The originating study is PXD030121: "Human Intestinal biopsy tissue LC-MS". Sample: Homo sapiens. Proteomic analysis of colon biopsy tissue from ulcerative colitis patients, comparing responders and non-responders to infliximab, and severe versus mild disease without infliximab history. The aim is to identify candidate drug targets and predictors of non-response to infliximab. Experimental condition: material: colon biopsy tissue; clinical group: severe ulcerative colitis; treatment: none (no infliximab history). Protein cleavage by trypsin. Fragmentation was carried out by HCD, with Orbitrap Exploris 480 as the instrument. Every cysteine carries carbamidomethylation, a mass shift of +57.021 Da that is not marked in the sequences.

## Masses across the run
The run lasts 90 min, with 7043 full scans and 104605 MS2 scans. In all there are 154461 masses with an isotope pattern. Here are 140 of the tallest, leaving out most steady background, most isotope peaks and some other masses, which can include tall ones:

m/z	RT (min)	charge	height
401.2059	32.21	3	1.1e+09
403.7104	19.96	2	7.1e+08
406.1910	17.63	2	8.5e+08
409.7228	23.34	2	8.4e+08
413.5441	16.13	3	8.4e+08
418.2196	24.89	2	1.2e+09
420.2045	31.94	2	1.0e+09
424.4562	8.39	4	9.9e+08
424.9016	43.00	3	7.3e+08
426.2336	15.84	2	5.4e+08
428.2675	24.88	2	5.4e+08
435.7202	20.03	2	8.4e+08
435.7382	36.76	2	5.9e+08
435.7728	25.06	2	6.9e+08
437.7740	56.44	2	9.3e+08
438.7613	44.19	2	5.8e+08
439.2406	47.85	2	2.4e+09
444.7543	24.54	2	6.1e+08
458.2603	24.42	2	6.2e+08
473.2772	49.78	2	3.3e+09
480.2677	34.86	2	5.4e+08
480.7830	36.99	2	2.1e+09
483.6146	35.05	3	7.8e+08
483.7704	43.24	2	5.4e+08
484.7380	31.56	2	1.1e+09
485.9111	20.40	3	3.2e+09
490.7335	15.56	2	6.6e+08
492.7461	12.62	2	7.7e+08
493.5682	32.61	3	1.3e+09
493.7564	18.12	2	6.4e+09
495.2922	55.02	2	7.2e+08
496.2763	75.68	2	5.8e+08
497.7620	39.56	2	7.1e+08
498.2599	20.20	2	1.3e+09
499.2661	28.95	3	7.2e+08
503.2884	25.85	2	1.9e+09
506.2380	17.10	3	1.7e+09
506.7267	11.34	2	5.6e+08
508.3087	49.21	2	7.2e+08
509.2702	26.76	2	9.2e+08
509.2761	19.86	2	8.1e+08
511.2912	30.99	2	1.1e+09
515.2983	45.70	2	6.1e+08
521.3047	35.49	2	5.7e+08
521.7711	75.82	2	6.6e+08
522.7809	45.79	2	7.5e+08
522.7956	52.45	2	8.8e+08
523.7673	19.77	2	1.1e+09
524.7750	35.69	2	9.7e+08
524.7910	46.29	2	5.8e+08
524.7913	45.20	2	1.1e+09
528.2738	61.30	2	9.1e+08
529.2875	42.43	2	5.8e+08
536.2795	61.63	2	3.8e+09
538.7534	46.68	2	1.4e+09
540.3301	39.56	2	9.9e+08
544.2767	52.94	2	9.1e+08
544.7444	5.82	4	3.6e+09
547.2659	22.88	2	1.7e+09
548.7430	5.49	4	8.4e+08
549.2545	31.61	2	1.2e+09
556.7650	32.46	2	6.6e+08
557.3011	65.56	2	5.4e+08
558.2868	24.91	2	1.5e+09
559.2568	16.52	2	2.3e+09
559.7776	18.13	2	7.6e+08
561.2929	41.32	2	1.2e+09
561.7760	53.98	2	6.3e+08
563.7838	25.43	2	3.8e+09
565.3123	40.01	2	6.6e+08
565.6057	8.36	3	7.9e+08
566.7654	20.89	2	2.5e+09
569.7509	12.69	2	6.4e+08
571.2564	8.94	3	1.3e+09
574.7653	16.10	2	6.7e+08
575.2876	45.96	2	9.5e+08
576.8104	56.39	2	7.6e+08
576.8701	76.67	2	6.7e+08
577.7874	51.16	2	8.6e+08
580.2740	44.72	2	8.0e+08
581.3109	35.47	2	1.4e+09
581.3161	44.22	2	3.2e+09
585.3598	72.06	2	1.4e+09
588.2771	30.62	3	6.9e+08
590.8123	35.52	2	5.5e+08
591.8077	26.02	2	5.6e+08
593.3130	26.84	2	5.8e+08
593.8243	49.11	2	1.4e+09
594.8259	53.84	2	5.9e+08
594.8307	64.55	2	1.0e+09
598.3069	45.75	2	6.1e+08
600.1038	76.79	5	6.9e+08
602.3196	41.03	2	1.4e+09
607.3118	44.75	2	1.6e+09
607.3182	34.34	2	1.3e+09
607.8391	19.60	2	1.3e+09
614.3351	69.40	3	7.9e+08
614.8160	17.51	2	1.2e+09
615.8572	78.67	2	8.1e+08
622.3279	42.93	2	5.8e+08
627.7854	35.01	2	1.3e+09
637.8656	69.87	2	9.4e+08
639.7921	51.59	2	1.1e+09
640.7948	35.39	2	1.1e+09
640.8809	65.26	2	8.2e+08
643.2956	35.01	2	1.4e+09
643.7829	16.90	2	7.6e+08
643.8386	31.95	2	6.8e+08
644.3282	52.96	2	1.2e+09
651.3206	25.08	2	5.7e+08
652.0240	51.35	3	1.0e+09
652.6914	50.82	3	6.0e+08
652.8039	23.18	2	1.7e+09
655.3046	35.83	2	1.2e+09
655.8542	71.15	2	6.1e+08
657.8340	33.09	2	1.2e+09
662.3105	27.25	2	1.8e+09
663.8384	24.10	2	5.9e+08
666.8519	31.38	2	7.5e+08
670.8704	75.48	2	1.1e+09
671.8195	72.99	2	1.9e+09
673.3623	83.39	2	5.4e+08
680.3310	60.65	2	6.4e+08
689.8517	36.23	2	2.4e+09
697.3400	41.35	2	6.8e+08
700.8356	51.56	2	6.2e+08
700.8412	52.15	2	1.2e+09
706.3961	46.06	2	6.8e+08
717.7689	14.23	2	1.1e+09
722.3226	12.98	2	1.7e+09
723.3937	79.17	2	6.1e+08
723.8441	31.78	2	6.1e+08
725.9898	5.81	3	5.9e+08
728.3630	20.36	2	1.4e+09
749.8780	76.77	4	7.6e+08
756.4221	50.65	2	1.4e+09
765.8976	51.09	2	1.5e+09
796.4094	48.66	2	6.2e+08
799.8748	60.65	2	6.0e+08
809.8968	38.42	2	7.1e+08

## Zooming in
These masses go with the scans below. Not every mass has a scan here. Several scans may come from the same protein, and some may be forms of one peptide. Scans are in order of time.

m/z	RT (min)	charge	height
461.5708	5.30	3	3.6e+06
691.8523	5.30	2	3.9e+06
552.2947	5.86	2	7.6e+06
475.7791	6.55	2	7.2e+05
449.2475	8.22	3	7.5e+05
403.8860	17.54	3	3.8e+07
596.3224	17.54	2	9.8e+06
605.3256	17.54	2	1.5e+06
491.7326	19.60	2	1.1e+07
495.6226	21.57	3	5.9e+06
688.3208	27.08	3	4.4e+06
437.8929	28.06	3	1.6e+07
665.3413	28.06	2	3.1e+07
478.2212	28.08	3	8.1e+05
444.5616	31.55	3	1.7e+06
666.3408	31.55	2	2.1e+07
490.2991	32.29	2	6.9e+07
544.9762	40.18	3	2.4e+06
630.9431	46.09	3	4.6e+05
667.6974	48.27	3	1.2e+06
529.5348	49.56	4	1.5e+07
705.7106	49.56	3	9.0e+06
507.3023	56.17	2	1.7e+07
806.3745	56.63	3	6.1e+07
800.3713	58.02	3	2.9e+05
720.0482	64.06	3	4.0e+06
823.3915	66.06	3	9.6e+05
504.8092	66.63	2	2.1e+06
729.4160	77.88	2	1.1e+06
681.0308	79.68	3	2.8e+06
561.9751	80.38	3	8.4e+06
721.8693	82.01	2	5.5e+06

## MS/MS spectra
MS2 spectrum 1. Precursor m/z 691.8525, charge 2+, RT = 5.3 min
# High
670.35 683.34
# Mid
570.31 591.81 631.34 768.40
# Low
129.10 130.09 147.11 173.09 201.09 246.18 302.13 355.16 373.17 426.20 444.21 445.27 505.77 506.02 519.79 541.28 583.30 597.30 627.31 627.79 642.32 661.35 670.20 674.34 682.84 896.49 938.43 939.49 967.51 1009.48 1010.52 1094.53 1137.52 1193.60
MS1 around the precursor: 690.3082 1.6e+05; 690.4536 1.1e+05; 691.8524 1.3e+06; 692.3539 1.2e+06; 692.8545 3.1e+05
Peptide: AETAAK[Carbamyl]HGEAQVK
Match confidence: probable, 90%
Source protein: Phosphoglycerate mutase 1 (PGAM1, P18669) (or a close relative)
Fragment annotation:
129.10 y1-H2O
130.09 y1-NH3
147.11 y1
173.09 a2
201.09 b2
246.18 y2
302.13 b3
355.16 b4-H2O
373.17 b4
426.20 b5-H2O
444.21 b5
445.27 y4
505.77 y9²⁺
541.28 y10²⁺
583.30 y11-NH3²⁺
591.81 y11²⁺
597.30 b6-H2O
631.34 y6
682.84 precursor-H2O²⁺
683.34 precursor-NH3²⁺
768.40 y7
938.43 b9
939.49 y8
1009.48 b10
1137.52 b11

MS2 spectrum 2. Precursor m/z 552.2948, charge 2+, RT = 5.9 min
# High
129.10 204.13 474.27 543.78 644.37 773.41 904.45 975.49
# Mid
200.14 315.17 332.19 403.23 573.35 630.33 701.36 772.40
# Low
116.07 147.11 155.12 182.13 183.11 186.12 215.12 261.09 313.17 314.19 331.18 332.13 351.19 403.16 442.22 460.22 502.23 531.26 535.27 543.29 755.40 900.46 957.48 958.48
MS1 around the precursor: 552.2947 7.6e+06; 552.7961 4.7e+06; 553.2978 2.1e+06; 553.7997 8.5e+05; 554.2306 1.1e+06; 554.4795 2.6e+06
Peptide: KAMEAVAAQGK
Match confidence: confident, 99%
Source protein: Phosphoglycerate mutase 1 (PGAM1, P18669) (or a close relative)
Fragment annotation:
129.10 y1-H2O
147.11 y1
182.13 b2-H2O
183.11 b2-NH3
186.12 y2-H2O
200.14 b2
204.13 y2
261.09 ME internal
313.17 b3-H2O
315.17 y3-NH3
331.18 b3
332.13 AME internal
332.19 y3
351.19 b7²⁺
403.16 AMEA internal
403.23 y4
460.22 b4
474.27 y5
531.26 b5
543.29 precursor-H2O²⁺
543.78 precursor-NH3²⁺
630.33 b6
644.37 y7
701.36 b7
755.40 y8-H2O
772.40 b8
773.41 y8
900.46 b9
904.45 y9
957.48 b10
958.48 b10+i
975.49 y10

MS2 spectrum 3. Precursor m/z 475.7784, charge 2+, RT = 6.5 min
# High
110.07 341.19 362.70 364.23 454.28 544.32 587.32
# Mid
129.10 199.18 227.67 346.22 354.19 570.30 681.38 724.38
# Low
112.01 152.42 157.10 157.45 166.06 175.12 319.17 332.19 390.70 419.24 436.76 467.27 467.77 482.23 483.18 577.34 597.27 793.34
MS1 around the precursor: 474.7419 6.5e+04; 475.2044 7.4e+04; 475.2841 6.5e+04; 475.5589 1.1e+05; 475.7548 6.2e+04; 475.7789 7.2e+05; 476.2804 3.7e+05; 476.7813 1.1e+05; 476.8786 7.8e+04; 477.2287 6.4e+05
Peptide: LIHPK[Carbamyl]SGR
Match confidence: probable, 85%
Other candidates: anything else - unlikely, 15%
Source protein: Adenylate kinase 2, mitochondrial (AK2, P54819)
Fragment annotation:
110.07 immonium H
175.12 y1
199.18 a2
319.17 y3
346.22 b3-H2O
354.19 y6-NH3²⁺
362.70 y6²⁺
364.23 b3
419.24 y7²⁺
467.27 precursor-NH3²⁺
467.77 precursor-NH3²⁺+i
570.30 y5-NH3
587.32 y5
724.38 y6

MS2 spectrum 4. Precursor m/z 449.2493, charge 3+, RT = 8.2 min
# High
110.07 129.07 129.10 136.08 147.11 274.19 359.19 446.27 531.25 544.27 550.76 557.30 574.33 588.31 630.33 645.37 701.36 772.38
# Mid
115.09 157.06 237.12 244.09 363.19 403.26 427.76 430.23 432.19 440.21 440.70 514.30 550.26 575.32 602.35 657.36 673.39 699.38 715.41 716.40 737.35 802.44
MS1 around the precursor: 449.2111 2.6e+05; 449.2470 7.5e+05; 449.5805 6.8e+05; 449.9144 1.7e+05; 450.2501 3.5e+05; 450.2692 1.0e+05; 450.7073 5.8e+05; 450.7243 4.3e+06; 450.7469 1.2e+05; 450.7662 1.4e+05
Compared with scan 2, the neutral mass is about 242.15 Da heavier. Shared peaks include that scan's b5, b6, b7 and y1. Moved by the same mass: scan 2's y3 to 574.33 (y5 here), y4 to 645.37 (y6 here), y5 to 716.40 (y7 here).
Peptide: KAMEAVAAQGK[Carbamyl]AK
Match confidence: probable, 90%
Source protein: Phosphoglycerate mutase 1 (PGAM1, P18669) (or a close relative)
Fragment annotation:
129.10 y1-H2O
147.11 y1
446.27 y4
531.25 b5
557.30 y5-NH3
574.33 y5
630.33 b6
645.37 y6
699.38 y7-NH3
701.36 b7
716.40 y7

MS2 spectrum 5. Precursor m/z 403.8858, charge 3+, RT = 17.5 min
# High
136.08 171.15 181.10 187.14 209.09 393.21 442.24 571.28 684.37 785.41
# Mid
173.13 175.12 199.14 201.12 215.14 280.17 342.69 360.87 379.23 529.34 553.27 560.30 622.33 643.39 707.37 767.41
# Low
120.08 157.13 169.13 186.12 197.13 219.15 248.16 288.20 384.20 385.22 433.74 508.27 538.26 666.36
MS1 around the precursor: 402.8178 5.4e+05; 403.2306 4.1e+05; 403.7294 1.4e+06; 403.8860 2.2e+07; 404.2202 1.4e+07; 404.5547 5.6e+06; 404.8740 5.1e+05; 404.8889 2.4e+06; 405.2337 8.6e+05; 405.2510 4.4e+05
Peptide: EPVVTLEGHTK
Match confidence: confident, 99%
Source protein: Coronin-1A (CORO1A, P31146)
Fragment annotation:
169.13 PV-CO internal
171.15 VV-CO internal
173.13 VT-CO internal
187.14 TL-CO internal
197.13 PV internal
199.14 VV internal
201.12 VT internal
209.09 b2-H2O
215.14 TL internal
248.16 y2
342.69 y6²⁺
360.87 y10³⁺
384.20 y7-H2O²⁺
385.22 y3
393.21 y7²⁺
433.74 y8-H2O²⁺
442.24 y4
508.27 b5-H2O
553.27 y5-H2O
571.28 y5
666.36 y6-H2O
684.37 y6
767.41 y7-H2O
785.41 y7

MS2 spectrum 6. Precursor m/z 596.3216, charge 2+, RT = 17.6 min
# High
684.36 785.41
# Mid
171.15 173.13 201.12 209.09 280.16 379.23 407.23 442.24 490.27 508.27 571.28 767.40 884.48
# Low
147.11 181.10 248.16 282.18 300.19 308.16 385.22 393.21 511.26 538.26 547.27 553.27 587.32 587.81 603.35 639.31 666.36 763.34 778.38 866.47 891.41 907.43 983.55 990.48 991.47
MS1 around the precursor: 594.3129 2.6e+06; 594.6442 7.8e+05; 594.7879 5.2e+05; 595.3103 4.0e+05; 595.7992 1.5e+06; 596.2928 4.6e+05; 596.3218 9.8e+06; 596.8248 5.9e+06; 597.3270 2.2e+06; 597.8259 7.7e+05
Relative to scan 5, this peptide measures about 18.01 Da lighter. Recurring here: scan 5's y2, y3, y4, y5, y6, y7 and y7²⁺.
Peptide: [Glu->pyro-Glu]-EPVVTLEGHTK
Match confidence: likely, 75%
Other candidates: anything else - unlikely, 25%
Source protein: Coronin-1A (CORO1A, P31146), if the peptide is right
Fragment annotation:
147.11 y1
173.13 VT-CO internal
181.10 a2
201.12 VT internal
209.09 b2
248.16 y2
280.16 a3
282.18 VVT-H2O internal
300.19 VVT internal
308.16 b3
379.23 a4
385.22 y3
393.21 y7²⁺
407.23 b4
442.24 y4
490.27 b5-H2O
508.27 b5
553.27 y5-H2O
571.28 y5
587.32 precursor-H2O²⁺
587.81 precursor-NH3²⁺
603.35 b6-H2O
666.36 y6-H2O
684.36 y6
767.40 y7-H2O
785.41 y7
866.47 y8-H2O
884.48 y8
983.55 y9

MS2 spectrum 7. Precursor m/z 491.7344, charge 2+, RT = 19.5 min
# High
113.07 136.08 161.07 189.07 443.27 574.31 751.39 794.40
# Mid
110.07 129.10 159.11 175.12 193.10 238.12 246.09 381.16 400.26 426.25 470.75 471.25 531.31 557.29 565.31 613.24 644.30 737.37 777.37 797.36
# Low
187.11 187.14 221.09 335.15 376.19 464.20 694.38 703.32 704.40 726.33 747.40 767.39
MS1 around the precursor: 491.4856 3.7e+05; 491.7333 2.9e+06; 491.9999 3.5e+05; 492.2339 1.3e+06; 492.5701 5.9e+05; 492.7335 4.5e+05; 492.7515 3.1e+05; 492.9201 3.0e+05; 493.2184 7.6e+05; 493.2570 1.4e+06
Peptide: GMGYMPK[Carbamyl]R
Match confidence: probable, 90%
Source protein: Coronin-1A (CORO1A, P31146) (or a close relative)
Fragment annotation:
136.08 immonium Y
161.07 a2
175.12 y1
189.07 b2
193.10 GY-CO internal
221.09 GY internal
246.09 b3
426.25 y3-NH3
443.27 y3
557.29 y4-NH3
574.31 y4
737.37 y5
777.37 y6-NH3
794.40 y6

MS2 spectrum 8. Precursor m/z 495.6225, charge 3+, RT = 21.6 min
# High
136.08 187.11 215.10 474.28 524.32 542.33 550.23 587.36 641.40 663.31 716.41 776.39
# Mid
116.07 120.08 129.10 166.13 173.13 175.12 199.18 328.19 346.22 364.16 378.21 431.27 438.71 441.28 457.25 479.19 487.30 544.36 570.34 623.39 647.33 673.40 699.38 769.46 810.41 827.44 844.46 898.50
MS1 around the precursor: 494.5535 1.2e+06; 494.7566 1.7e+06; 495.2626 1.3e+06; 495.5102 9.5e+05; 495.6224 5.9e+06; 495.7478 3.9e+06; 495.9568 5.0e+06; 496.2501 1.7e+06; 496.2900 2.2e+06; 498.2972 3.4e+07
Peptide: KLQATVQELQK[Carbamyl]R
Match confidence: probable, 90%
Source protein: Coronin-1A (CORO1A, P31146)
Fragment annotation:
175.12 y1
346.22 y2
441.28 b4
457.25 y3-NH3
474.28 y3
524.32 b5-H2O
542.33 b5
570.34 y4-NH3
587.36 y4
623.39 b6-H2O
641.40 b6
699.38 y5-NH3
716.41 y5
769.46 b7
827.44 y6-NH3
844.46 y6
898.50 b8

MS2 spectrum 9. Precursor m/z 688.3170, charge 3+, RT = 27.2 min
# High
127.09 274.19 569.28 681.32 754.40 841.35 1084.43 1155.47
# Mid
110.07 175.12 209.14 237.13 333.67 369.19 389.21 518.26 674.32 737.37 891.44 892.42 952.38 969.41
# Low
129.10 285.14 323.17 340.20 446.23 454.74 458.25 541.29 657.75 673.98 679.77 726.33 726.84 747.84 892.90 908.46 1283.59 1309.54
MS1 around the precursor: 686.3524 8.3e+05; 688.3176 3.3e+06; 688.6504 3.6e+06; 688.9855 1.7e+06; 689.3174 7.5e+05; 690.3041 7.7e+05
Peptide: HVFGQPAK[Carbamyl]ADQCYEDVR
Match confidence: probable, 90%
Source protein: Coronin-1A (CORO1A, P31146)
Fragment annotation:
110.07 immonium H
175.12 y1
209.14 a2
237.13 b2
274.19 y2
285.14 b5²⁺
333.67 b6²⁺
340.20 PAK[Carbamyl] internal
369.19 b7²⁺
389.21 y3
446.23 b8-NH3²⁺
454.74 b8²⁺
518.26 y4
541.29 a5
569.28 b5
681.32 y5
737.37 b7
747.84 y12²⁺
841.35 y6
891.44 b8-NH3
952.38 y7-NH3
969.41 y7
1084.43 y8
1155.47 y9
1309.54 y10-NH3

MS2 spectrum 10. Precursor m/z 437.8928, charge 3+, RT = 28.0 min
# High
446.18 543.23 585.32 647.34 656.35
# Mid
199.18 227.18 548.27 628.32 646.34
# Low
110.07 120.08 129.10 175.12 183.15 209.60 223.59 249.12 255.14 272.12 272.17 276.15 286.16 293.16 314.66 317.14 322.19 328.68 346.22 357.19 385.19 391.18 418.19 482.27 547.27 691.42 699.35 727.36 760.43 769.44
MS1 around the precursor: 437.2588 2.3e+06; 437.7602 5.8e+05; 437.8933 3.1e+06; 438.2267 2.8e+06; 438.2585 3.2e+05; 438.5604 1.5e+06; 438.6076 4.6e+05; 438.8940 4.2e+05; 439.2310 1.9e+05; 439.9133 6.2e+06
Peptide: RCEPIAMT[Dehydrated]VPR
Match confidence: probable, 85%
Other candidates: anything else - unlikely, 15%
Source protein: Coronin-1A (CORO1A, P31146)
Fragment annotation:
175.12 y1
223.59 b3²⁺
255.14 y2-NH3
272.12 b4²⁺
272.17 y2
293.16 y5²⁺
317.14 b2
328.68 y6²⁺
385.19 AMT[Dehydrated]V internal
418.19 a3
446.18 b3
543.23 b4
585.32 y5
656.35 y6
727.36 b6
769.44 y7

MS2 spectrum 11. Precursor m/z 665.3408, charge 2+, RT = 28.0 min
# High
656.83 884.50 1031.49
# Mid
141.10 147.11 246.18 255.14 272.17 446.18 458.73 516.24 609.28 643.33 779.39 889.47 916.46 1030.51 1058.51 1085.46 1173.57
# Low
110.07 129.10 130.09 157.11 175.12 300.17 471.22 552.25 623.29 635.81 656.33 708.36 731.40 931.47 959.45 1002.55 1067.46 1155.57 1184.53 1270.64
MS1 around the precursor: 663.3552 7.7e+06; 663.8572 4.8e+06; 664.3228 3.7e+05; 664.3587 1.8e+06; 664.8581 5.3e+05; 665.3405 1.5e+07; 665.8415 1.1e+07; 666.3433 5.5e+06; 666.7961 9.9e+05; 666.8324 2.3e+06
Relative to scan 10, the neutral mass is about 18.01 Da heavier. Shared peaks include scan 10's b3, y1 and y2.
Peptide: RCEPIAMTVPR
Match confidence: confident, 99%
Source protein: Coronin-1A (CORO1A, P31146)
Fragment annotation:
157.11 y1-H2O
175.12 y1
255.14 y2-NH3
272.17 y2
446.18 b3
471.22 b8-H2O²⁺
656.33 precursor-H2O²⁺
656.83 precursor-NH3²⁺
884.50 y8
959.45 b8
1030.51 a9
1058.51 b9
1155.57 b10
1173.57 y10

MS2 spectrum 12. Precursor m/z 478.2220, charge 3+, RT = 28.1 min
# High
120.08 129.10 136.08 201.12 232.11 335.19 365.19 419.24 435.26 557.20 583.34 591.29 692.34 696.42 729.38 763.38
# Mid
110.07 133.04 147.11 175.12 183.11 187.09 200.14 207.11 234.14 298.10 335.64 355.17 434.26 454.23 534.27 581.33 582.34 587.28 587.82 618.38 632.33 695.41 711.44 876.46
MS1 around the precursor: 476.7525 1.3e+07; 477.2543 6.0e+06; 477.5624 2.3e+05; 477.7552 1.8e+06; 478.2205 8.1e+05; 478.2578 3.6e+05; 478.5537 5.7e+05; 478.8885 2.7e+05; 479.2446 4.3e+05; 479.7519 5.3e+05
Peptide: CVCHLATGDMLR
Match confidence: confident, 99%
Source protein: Adenylate kinase 2, mitochondrial (AK2, P54819)
Fragment annotation:
110.07 immonium H
133.04 a1
175.12 y1
232.11 a2
335.64 b5²⁺
419.24 y3
534.27 y4
557.20 b4
587.28 y10²⁺
591.29 y5
692.34 y6
763.38 y7
876.46 y8

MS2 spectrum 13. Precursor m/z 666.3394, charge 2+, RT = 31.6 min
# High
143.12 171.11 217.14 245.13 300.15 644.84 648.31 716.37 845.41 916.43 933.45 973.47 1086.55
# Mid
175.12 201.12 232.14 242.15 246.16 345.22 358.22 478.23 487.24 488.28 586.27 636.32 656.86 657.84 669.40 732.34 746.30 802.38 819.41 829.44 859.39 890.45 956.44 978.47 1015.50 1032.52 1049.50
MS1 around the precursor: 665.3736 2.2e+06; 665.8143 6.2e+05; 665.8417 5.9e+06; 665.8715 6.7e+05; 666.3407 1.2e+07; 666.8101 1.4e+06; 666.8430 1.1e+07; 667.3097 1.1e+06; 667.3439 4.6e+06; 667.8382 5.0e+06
Peptide: GLEVNK[Carbamyl]CEIAR
Match confidence: probable, 90%
Source protein: Coronin-1A (CORO1A, P31146)
Fragment annotation:
143.12 a2
171.11 b2
175.12 y1
246.16 y2
300.15 b3
488.28 y4
648.31 y5
802.38 y6-NH3
819.41 y6
916.43 y7-NH3
933.45 y7
1015.50 y8-NH3
1032.52 y8

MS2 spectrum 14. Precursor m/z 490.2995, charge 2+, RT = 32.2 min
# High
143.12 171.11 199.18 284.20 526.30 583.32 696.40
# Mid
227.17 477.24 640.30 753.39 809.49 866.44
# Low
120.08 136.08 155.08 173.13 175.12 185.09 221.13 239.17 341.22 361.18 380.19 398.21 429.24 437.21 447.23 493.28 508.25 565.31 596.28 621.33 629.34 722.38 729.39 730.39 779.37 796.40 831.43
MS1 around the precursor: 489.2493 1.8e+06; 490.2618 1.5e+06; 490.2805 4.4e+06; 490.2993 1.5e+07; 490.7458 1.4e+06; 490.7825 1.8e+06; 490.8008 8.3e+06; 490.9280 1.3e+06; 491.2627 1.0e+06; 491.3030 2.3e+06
Peptide: AVLLGPPGAGK
Match confidence: confident, 99%
Source protein: Adenylate kinase 2, mitochondrial (AK2, P54819)
Fragment annotation:
143.12 a2
155.08 GP internal
171.11 b2
199.18 LL-CO internal
227.17 LL internal
284.20 b3
380.19 PPGAG internal
429.24 y5
526.30 y6
583.32 y7
696.40 y8
809.49 y9

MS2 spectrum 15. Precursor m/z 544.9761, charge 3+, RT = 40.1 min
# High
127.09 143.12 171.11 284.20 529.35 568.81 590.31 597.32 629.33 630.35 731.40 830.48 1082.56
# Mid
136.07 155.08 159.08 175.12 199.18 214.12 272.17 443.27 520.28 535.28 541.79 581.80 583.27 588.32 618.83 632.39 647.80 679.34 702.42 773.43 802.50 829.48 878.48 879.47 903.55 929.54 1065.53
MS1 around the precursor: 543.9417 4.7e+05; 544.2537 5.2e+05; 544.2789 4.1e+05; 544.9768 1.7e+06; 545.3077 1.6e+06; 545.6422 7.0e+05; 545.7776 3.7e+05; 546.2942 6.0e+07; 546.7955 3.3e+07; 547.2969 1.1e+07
Peptide: AVLLGPPGAGK[Carbamyl]GTQAPR
Match confidence: possible, 45%
Other candidates: anything else - possible, 55%
Source protein: Adenylate kinase 2, mitochondrial (AK2, P54819), if the peptide is right
Fragment annotation:
127.09 GP-CO internal
143.12 a2
155.08 GP internal
159.08 GT internal
171.11 b2
175.12 y1
272.17 y2
284.20 b3
541.79 y11²⁺
581.80 y12-NH3²⁺
590.31 y12²⁺
618.83 y13²⁺
629.33 y6
1065.53 y11-NH3
1082.56 y11

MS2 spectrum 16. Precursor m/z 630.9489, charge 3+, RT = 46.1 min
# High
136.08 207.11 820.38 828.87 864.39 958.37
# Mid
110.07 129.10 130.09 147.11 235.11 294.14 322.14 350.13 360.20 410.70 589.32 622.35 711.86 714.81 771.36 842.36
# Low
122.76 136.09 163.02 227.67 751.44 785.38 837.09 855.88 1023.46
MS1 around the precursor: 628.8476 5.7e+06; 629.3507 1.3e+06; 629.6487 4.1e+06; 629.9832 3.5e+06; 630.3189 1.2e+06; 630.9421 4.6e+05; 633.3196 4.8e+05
Peptide: YADLTEDQLPSCESLK + a sodium ion in place of a proton (+21.982 Da) (site open)
Match confidence: possible, 40%
Other candidates: anything else - possible, 60%
Source protein: Phosphoglycerate mutase 1 (PGAM1, P18669), if the peptide is right
Fragment annotation:
129.10 y1-H2O
130.09 y1-NH3
136.08 immonium Y
147.11 y1
207.11 a2
235.11 b2
322.14 a3
350.13 b3
410.70 y7²⁺
714.81 y12²⁺
771.36 y13²⁺
820.38 y7
828.87 y14²⁺
864.39 y15²⁺
958.37 b8

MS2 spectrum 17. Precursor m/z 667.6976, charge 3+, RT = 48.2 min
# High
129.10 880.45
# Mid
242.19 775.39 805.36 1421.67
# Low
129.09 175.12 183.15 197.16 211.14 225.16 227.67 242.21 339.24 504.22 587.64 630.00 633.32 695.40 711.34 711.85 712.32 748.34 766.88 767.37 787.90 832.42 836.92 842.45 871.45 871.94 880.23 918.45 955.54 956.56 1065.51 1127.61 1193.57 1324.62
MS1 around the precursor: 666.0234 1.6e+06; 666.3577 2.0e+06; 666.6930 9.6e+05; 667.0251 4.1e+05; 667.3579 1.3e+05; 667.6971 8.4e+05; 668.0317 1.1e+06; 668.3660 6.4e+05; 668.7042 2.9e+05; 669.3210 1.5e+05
Peptide: LKPIKPMQFLGDEETVR
Match confidence: confident, 99%
Source protein: Phosphoglycerate mutase 1 (PGAM1, P18669)
Fragment annotation:
175.12 y1
183.15 PI-CO internal
211.14 PI internal
225.16 b2-NH3
242.19 b2
339.24 b3
630.00 y16³⁺
633.32 y5
711.34 y12²⁺
711.85 y12²⁺+i
748.34 y6
775.39 y13²⁺
805.36 y7
871.45 y15-H2O²⁺
871.94 y15-NH3²⁺
880.45 y15²⁺
918.45 y8
1065.51 y9
1193.57 y10
1324.62 y11
1421.67 y12

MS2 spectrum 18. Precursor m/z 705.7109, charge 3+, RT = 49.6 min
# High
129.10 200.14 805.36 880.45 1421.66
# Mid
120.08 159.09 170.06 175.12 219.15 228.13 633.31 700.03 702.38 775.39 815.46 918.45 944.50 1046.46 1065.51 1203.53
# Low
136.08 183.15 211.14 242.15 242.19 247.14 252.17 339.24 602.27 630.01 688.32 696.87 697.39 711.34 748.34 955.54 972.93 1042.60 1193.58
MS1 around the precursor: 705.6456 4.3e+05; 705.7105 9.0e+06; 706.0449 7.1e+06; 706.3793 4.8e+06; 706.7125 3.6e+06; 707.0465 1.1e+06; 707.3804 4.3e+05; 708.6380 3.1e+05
Relative to scan 17, this peptide measures about 114.04 Da heavier. The peaks in common include that scan's y8, y9, y10, y12, y12²⁺, y13²⁺, y15²⁺ and y16³⁺.
Peptide: NLKPIKPMQFLGDEETVR
Match confidence: confident, 99%
Source protein: Phosphoglycerate mutase 1 (PGAM1, P18669)
Fragment annotation:
120.08 immonium F
175.12 y1
183.15 PI-CO internal
200.14 a2
211.14 PI internal
228.13 b2
242.19 LK internal
630.01 y16³⁺
633.31 y5
700.03 precursor-NH3³⁺
711.34 y12²⁺
748.34 y6
775.39 y13²⁺
805.36 y7
880.45 y15²⁺
918.45 y8
944.50 y16²⁺
1065.51 y9
1193.58 y10
1421.66 y12

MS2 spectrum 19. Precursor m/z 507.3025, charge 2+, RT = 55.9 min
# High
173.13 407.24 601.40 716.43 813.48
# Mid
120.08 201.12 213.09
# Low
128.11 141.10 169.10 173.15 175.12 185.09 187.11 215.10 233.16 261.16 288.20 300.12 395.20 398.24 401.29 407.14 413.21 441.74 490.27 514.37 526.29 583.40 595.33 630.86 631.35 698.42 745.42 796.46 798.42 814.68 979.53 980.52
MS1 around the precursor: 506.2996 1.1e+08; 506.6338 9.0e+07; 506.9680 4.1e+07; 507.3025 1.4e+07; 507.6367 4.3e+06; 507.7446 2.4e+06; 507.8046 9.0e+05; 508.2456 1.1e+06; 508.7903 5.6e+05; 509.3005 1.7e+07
Peptide: SIPDSLLIR
Match confidence: confident, 99%
Source protein: Adenylate kinase 2, mitochondrial (AK2, P54819)
Fragment annotation:
173.13 a2
175.12 y1
185.09 PD-CO internal
201.12 b2
213.09 PD internal
288.20 y2
300.12 PDS internal
398.24 y7-H2O²⁺
401.29 y3
407.24 y7²⁺
514.37 y4
601.40 y5
698.42 y6-H2O
716.43 y6
796.46 y7-NH3
813.48 y7

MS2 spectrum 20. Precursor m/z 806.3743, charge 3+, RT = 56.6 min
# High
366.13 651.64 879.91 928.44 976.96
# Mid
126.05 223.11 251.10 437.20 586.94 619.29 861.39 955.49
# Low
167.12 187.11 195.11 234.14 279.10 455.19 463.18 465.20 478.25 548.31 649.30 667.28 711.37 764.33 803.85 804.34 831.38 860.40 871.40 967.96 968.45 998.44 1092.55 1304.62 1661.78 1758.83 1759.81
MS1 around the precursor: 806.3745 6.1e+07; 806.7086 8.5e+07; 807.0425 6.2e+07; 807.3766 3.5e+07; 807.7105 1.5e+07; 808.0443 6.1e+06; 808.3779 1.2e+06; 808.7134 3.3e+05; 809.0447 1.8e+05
Peptide: SYDVPPPPMEPDHPFYSNISK
Match confidence: confident, 99%
Source protein: Phosphoglycerate mutase 1 (PGAM1, P18669) (or a close relative)
Fragment annotation:
167.12 PP-CO internal
195.11 PP internal
223.11 a2
234.14 y2
251.10 b2
279.10 YD internal
366.13 b3
437.20 a4
455.19 PPME internal
465.20 b4
478.25 y8²⁺
548.31 y5
649.30 PPPPME internal
667.28 PPMEPD internal
711.37 y6
831.38 y14²⁺
871.40 y15-NH3²⁺
879.91 y15²⁺
928.44 y16²⁺
955.49 y8
967.96 y17-H2O²⁺
968.45 y17-NH3²⁺
976.96 y17²⁺
1092.55 y9
1304.62 y11

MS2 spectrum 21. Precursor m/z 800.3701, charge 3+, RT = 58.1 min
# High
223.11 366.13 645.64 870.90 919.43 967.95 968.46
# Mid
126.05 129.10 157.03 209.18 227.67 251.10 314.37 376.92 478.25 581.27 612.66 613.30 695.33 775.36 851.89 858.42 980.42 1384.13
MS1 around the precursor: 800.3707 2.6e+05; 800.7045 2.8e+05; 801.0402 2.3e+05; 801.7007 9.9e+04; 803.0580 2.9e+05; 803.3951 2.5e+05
Peptide: SYDVPPPPMEPD[Dehydrated]HPFYSNISK
Match confidence: unlikely, 25%
Other candidates: SYDVPPPPME[Dehydrated]PDHPFYSNISK - unlikely, 15%; anything else - possible, 60%
Too few site-determining ions to place the modification firmly.
Source protein: Phosphoglycerate mutase 1 (PGAM1, P18669) (or a close relative), if the peptide is right
Fragment annotation under the best match:
129.10 y1-H2O
223.11 a2
251.10 b2
366.13 b3
478.25 y8²⁺
858.42 y7
870.90 y15²⁺
919.43 y16²⁺
967.95 y17²⁺

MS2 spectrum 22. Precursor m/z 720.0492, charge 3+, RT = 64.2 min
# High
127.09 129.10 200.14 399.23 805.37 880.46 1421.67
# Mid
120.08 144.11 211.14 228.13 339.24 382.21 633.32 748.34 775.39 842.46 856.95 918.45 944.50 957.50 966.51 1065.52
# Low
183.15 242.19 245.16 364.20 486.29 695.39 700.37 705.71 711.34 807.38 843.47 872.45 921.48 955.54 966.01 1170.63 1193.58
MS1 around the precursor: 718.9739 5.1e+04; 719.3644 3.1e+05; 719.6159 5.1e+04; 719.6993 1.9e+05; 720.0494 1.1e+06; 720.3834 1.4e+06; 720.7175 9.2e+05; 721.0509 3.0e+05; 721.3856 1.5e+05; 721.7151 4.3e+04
Against scan 18, this peptide measures about 43.01 Da heavier. The peaks in common include scan 18's y7, y8, y9, y10, y12, y12²⁺, y13²⁺ and y15²⁺. Shifted by that mass, divided by the ion's charge: scan 18's y16²⁺ to 966.01.
Peptide: NLK[Carbamyl]PIKPMQFLGDEETVR
Match confidence: probable, 90%
Source protein: Phosphoglycerate mutase 1 (PGAM1, P18669)
Fragment annotation:
120.08 immonium F
183.15 PI-CO internal
200.14 a2
211.14 PI internal
228.13 b2
242.19 IK internal
339.24 PIK internal
382.21 b3-NH3
399.23 b3
633.32 y5
695.39 PIKPMQ internal
711.34 y12²⁺
748.34 y6
775.39 y13²⁺
805.37 y7
880.46 y15²⁺
918.45 y8
957.50 y16-NH3²⁺
966.01 y16²⁺
966.51 y16²⁺+i
1065.52 y9
1193.58 y10
1421.67 y12

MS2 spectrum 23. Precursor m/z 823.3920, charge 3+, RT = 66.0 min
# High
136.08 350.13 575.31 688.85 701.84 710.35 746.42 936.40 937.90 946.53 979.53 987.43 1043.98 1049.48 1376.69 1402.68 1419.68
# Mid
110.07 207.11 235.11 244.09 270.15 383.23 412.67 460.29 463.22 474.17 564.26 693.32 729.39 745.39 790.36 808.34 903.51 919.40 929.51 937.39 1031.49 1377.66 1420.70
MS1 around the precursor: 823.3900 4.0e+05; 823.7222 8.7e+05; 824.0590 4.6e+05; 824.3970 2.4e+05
Peptide: YADLTEDQLPSCESLK[Carbamyl]DTIAR
Match confidence: probable, 90%
Source protein: Phosphoglycerate mutase 1 (PGAM1, P18669)
Fragment annotation:
136.08 immonium Y
207.11 a2
235.11 b2
244.09 DQ internal
350.13 b3
460.29 y4
463.22 b4
564.26 b5
575.31 y5
693.32 b6
701.84 y12-NH3²⁺
710.35 y12²⁺
729.39 y6-NH3
746.42 y6
808.34 b7
929.51 y8-NH3
936.40 b8
946.53 y8
1031.49 b9-H2O
1049.48 b9
1402.68 y12-NH3
1419.68 y12

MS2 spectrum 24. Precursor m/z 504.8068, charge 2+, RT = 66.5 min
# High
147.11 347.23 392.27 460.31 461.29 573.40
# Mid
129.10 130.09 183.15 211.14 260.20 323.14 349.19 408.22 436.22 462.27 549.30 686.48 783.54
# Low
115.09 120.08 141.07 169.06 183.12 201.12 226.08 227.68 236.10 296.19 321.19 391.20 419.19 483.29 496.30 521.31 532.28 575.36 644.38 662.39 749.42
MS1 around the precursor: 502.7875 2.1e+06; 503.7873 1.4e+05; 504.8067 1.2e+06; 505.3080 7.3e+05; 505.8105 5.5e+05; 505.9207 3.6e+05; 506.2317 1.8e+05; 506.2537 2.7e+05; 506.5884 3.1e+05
Peptide: D[Dehydrated]AGPLLISLK
Match confidence: probable, 85%
Other candidates: anything else - unlikely, 15%
Source protein: Coronin-1A (CORO1A, P31146)
Fragment annotation:
129.10 y1-H2O
130.09 y1-NH3
141.07 a2
147.11 y1
169.06 b2
183.15 PL-CO internal
201.12 IS internal
211.14 PL internal
226.08 b3
260.20 y2
323.14 b4
347.23 y3
392.27 y7²⁺
408.22 a5
436.22 b5
460.31 y4
496.30 precursor-NH3²⁺
521.31 a6
549.30 b6
573.40 y5
644.38 b7-H2O
662.39 b7
686.48 y6
749.42 b8
783.54 y7

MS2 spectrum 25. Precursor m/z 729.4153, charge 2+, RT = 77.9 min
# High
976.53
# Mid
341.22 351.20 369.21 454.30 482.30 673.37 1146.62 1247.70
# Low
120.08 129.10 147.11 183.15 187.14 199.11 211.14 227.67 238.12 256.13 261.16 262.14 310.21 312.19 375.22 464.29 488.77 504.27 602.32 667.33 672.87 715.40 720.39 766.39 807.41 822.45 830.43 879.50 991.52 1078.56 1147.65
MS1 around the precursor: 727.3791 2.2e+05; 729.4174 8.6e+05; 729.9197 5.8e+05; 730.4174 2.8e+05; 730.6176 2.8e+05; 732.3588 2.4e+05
Peptide: LPTGIPIVYELDK
Match confidence: confident, 99%
Source protein: Phosphoglycerate mutase 1 (PGAM1, P18669) (or a close relative)
Fragment annotation:
129.10 y1-H2O
147.11 y1
183.15 a2
199.11 PT internal
211.14 b2
238.12 PTG-H2O internal
256.13 PTG internal
262.14 y2
310.21 PIV internal
312.19 b3
341.22 a4
351.20 b4-H2O
369.21 b4
375.22 y3
454.30 a5
464.29 b5-H2O
482.30 b5
488.77 y8²⁺
504.27 y4
667.33 y5
672.87 y12²⁺
673.37 y12²⁺+i
715.40 PIVYEL internal
766.39 y6
976.53 y8
1146.62 y10
1247.70 y11

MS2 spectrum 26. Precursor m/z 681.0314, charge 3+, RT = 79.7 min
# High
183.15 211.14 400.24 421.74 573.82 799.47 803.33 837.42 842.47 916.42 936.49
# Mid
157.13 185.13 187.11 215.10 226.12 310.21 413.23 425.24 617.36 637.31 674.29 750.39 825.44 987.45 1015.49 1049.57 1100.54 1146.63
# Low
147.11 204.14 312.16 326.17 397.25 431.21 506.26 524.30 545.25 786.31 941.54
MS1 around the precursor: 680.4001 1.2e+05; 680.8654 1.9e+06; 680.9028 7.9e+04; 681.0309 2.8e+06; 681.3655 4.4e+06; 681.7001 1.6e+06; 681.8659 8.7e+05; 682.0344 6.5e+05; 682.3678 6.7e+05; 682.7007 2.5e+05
Peptide: ALPFWNEEIVPQIK[Carbamyl]EGK
Match confidence: possible, 40%
Other candidates: anything else - possible, 60%
Source protein: Phosphoglycerate mutase 1 (PGAM1, P18669) (or a close relative), if the peptide is right
Fragment annotation:
147.11 y1
157.13 a2
185.13 b2
187.11 y2-NH3
204.14 y2
310.21 IVP internal
413.23 y7-NH3²⁺
421.74 y7²⁺
431.21 PFW internal
545.25 PFWN internal
617.36 y5
674.29 PFWNE internal
803.33 PFWNEE internal
825.44 y7-NH3
842.47 y7
941.54 y8
987.45 b8
1100.54 b9

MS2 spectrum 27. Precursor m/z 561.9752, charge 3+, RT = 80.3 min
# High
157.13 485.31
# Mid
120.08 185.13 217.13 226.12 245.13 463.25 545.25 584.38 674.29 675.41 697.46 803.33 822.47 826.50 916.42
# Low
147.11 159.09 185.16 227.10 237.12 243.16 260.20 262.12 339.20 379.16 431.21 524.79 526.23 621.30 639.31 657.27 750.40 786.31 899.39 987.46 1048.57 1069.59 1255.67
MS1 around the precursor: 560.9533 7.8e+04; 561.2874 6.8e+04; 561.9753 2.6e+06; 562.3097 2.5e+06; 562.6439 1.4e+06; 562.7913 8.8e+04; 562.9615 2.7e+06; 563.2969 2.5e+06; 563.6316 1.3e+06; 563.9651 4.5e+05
Peptide: ALPFWNEEIVPQIK
Match confidence: confident, 99%
Source protein: Phosphoglycerate mutase 1 (PGAM1, P18669) (or a close relative)
Fragment annotation:
120.08 immonium F
147.11 y1
157.13 a2
159.09 immonium W
185.13 b2
217.13 PF-CO internal
226.12 PQ internal
243.16 y4²⁺
245.13 PF internal
260.20 y2
339.20 PQI internal
431.21 PFW internal
485.31 y4
545.25 PFWN internal
584.38 y5
674.29 PFWNE internal
697.46 y6
750.40 y12²⁺
803.33 PFWNEE internal
826.50 y7
987.46 b8
1069.59 y9
1255.67 y10
Looks chimeric with: TYNFLPEFLVSTQK/3 at m/z 562.96, with b3 379.16, y4 463.25, b4 526.23, b5 639.31, y9 1048.57

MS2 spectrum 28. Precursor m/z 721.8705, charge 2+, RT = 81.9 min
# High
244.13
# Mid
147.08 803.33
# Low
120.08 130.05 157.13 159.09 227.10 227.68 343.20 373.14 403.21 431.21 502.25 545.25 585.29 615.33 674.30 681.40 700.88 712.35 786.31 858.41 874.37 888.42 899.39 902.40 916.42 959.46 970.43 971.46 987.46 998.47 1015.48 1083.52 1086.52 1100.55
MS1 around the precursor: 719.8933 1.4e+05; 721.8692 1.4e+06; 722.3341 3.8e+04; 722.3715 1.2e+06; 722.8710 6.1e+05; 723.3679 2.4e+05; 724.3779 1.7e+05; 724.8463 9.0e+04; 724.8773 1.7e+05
Compared with scan 27, this peptide measures about 241.18 Da lighter. The peaks in common include that scan's b8. Moved by the same mass: that scan's y4 to 244.13 (y2 here), y5 to 343.20 (y3 here).
Peptide: ALPFWNEEIVPQ
Match confidence: confident, 99%
Source protein: Phosphoglycerate mutase 1 (PGAM1, P18669) (or a close relative)
Fragment annotation:
120.08 immonium F
130.05 y1-NH3
147.08 y1
157.13 a2
159.09 immonium W
227.10 y2-NH3
244.13 y2
343.20 y3
373.14 NEE internal
431.21 PFW internal
545.25 PFWN internal
615.33 b5
674.30 PFWNE internal
712.35 b6-NH3
803.33 PFWNEE internal
858.41 b7
959.46 a8
970.43 b8-NH3
987.46 b8
1083.52 b9-NH3
1100.55 b9

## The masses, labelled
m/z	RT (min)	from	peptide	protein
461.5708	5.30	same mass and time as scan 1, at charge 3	AETAAK[Carbamyl]HGEAQVK	PGAM1 (or a close relative)
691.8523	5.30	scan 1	AETAAK[Carbamyl]HGEAQVK	PGAM1 (or a close relative)
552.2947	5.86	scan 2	KAMEAVAAQGK	PGAM1 (or a close relative)
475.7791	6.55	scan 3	LIHPK[Carbamyl]SGR	AK2
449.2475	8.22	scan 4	KAMEAVAAQGK[Carbamyl]AK	PGAM1 (or a close relative)
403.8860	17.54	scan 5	EPVVTLEGHTK	CORO1A
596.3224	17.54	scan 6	[Glu->pyro-Glu]-EPVVTLEGHTK (uncertain)	CORO1A, if the peptide is right
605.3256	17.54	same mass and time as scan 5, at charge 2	EPVVTLEGHTK	CORO1A
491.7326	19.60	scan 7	GMGYMPK[Carbamyl]R	CORO1A (or a close relative)
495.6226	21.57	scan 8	KLQATVQELQK[Carbamyl]R	CORO1A
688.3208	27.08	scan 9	HVFGQPAK[Carbamyl]ADQCYEDVR	CORO1A
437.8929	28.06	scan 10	RCEPIAMT[Dehydrated]VPR	CORO1A
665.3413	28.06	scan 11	RCEPIAMTVPR	CORO1A
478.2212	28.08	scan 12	CVCHLATGDMLR	AK2
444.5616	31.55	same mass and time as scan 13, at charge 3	GLEVNK[Carbamyl]CEIAR	CORO1A
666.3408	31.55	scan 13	GLEVNK[Carbamyl]CEIAR	CORO1A
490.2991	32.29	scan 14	AVLLGPPGAGK	AK2
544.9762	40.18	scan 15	AVLLGPPGAGK[Carbamyl]GTQAPR (only a guess)	AK2, if the peptide is right
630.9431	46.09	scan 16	YADLTEDQLPSCESLK plus a sodium ion in place of a proton (+21.982 Da), site not determined (only a guess)	PGAM1, if the peptide is right
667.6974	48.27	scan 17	LKPIKPMQFLGDEETVR	PGAM1
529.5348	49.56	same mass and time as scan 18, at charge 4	NLKPIKPMQFLGDEETVR	PGAM1
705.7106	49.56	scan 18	NLKPIKPMQFLGDEETVR	PGAM1
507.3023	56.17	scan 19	SIPDSLLIR	AK2
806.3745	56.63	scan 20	SYDVPPPPMEPDHPFYSNISK	PGAM1 (or a close relative)
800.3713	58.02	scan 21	SYDVPPPPMEPD[Dehydrated]HPFYSNISK (only a guess)	PGAM1 (or a close relative), if the peptide is right
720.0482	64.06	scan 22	NLK[Carbamyl]PIKPMQFLGDEETVR	PGAM1
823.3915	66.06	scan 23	YADLTEDQLPSCESLK[Carbamyl]DTIAR	PGAM1
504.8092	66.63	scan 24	D[Dehydrated]AGPLLISLK	CORO1A
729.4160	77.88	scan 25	LPTGIPIVYELDK	PGAM1 (or a close relative)
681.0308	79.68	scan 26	ALPFWNEEIVPQIK[Carbamyl]EGK (only a guess)	PGAM1 (or a close relative), if the peptide is right
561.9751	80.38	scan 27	ALPFWNEEIVPQIK	PGAM1 (or a close relative)
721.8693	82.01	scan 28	ALPFWNEEIVPQ	PGAM1 (or a close relative)

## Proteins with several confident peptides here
- Scans 1, 2, 4, 17, 18, 20, 22, 23, 25, 27 and 28: 10 peptides of Phosphoglycerate mutase 1 (PGAM1, P18669). These scans cover residues 101-113, 118-138, 142-176 and 210-253 of its 254 residues. 7 of the peptides could also come from a close relative. Scans 16, 21 and 26 may belong here too.
- Scans 3, 12, 14 and 19: 4 peptides of Adenylate kinase 2, mitochondrial (AK2, P54819). These scans cover residues 18-28, 40-51, 129-137 and 143-150 of its 239 residues. Scan 15 may belong here too.
- Scans 5, 7, 8, 9, 10, 11, 13 and 24: 7 peptides of Coronin-1A (CORO1A, P31146). These scans cover residues 13-29, 122-132, 318-336, 344-354, 384-393 and 439-450 of its 461 residues. 1 of the peptides could also come from a close relative. Scan 6 may belong here too.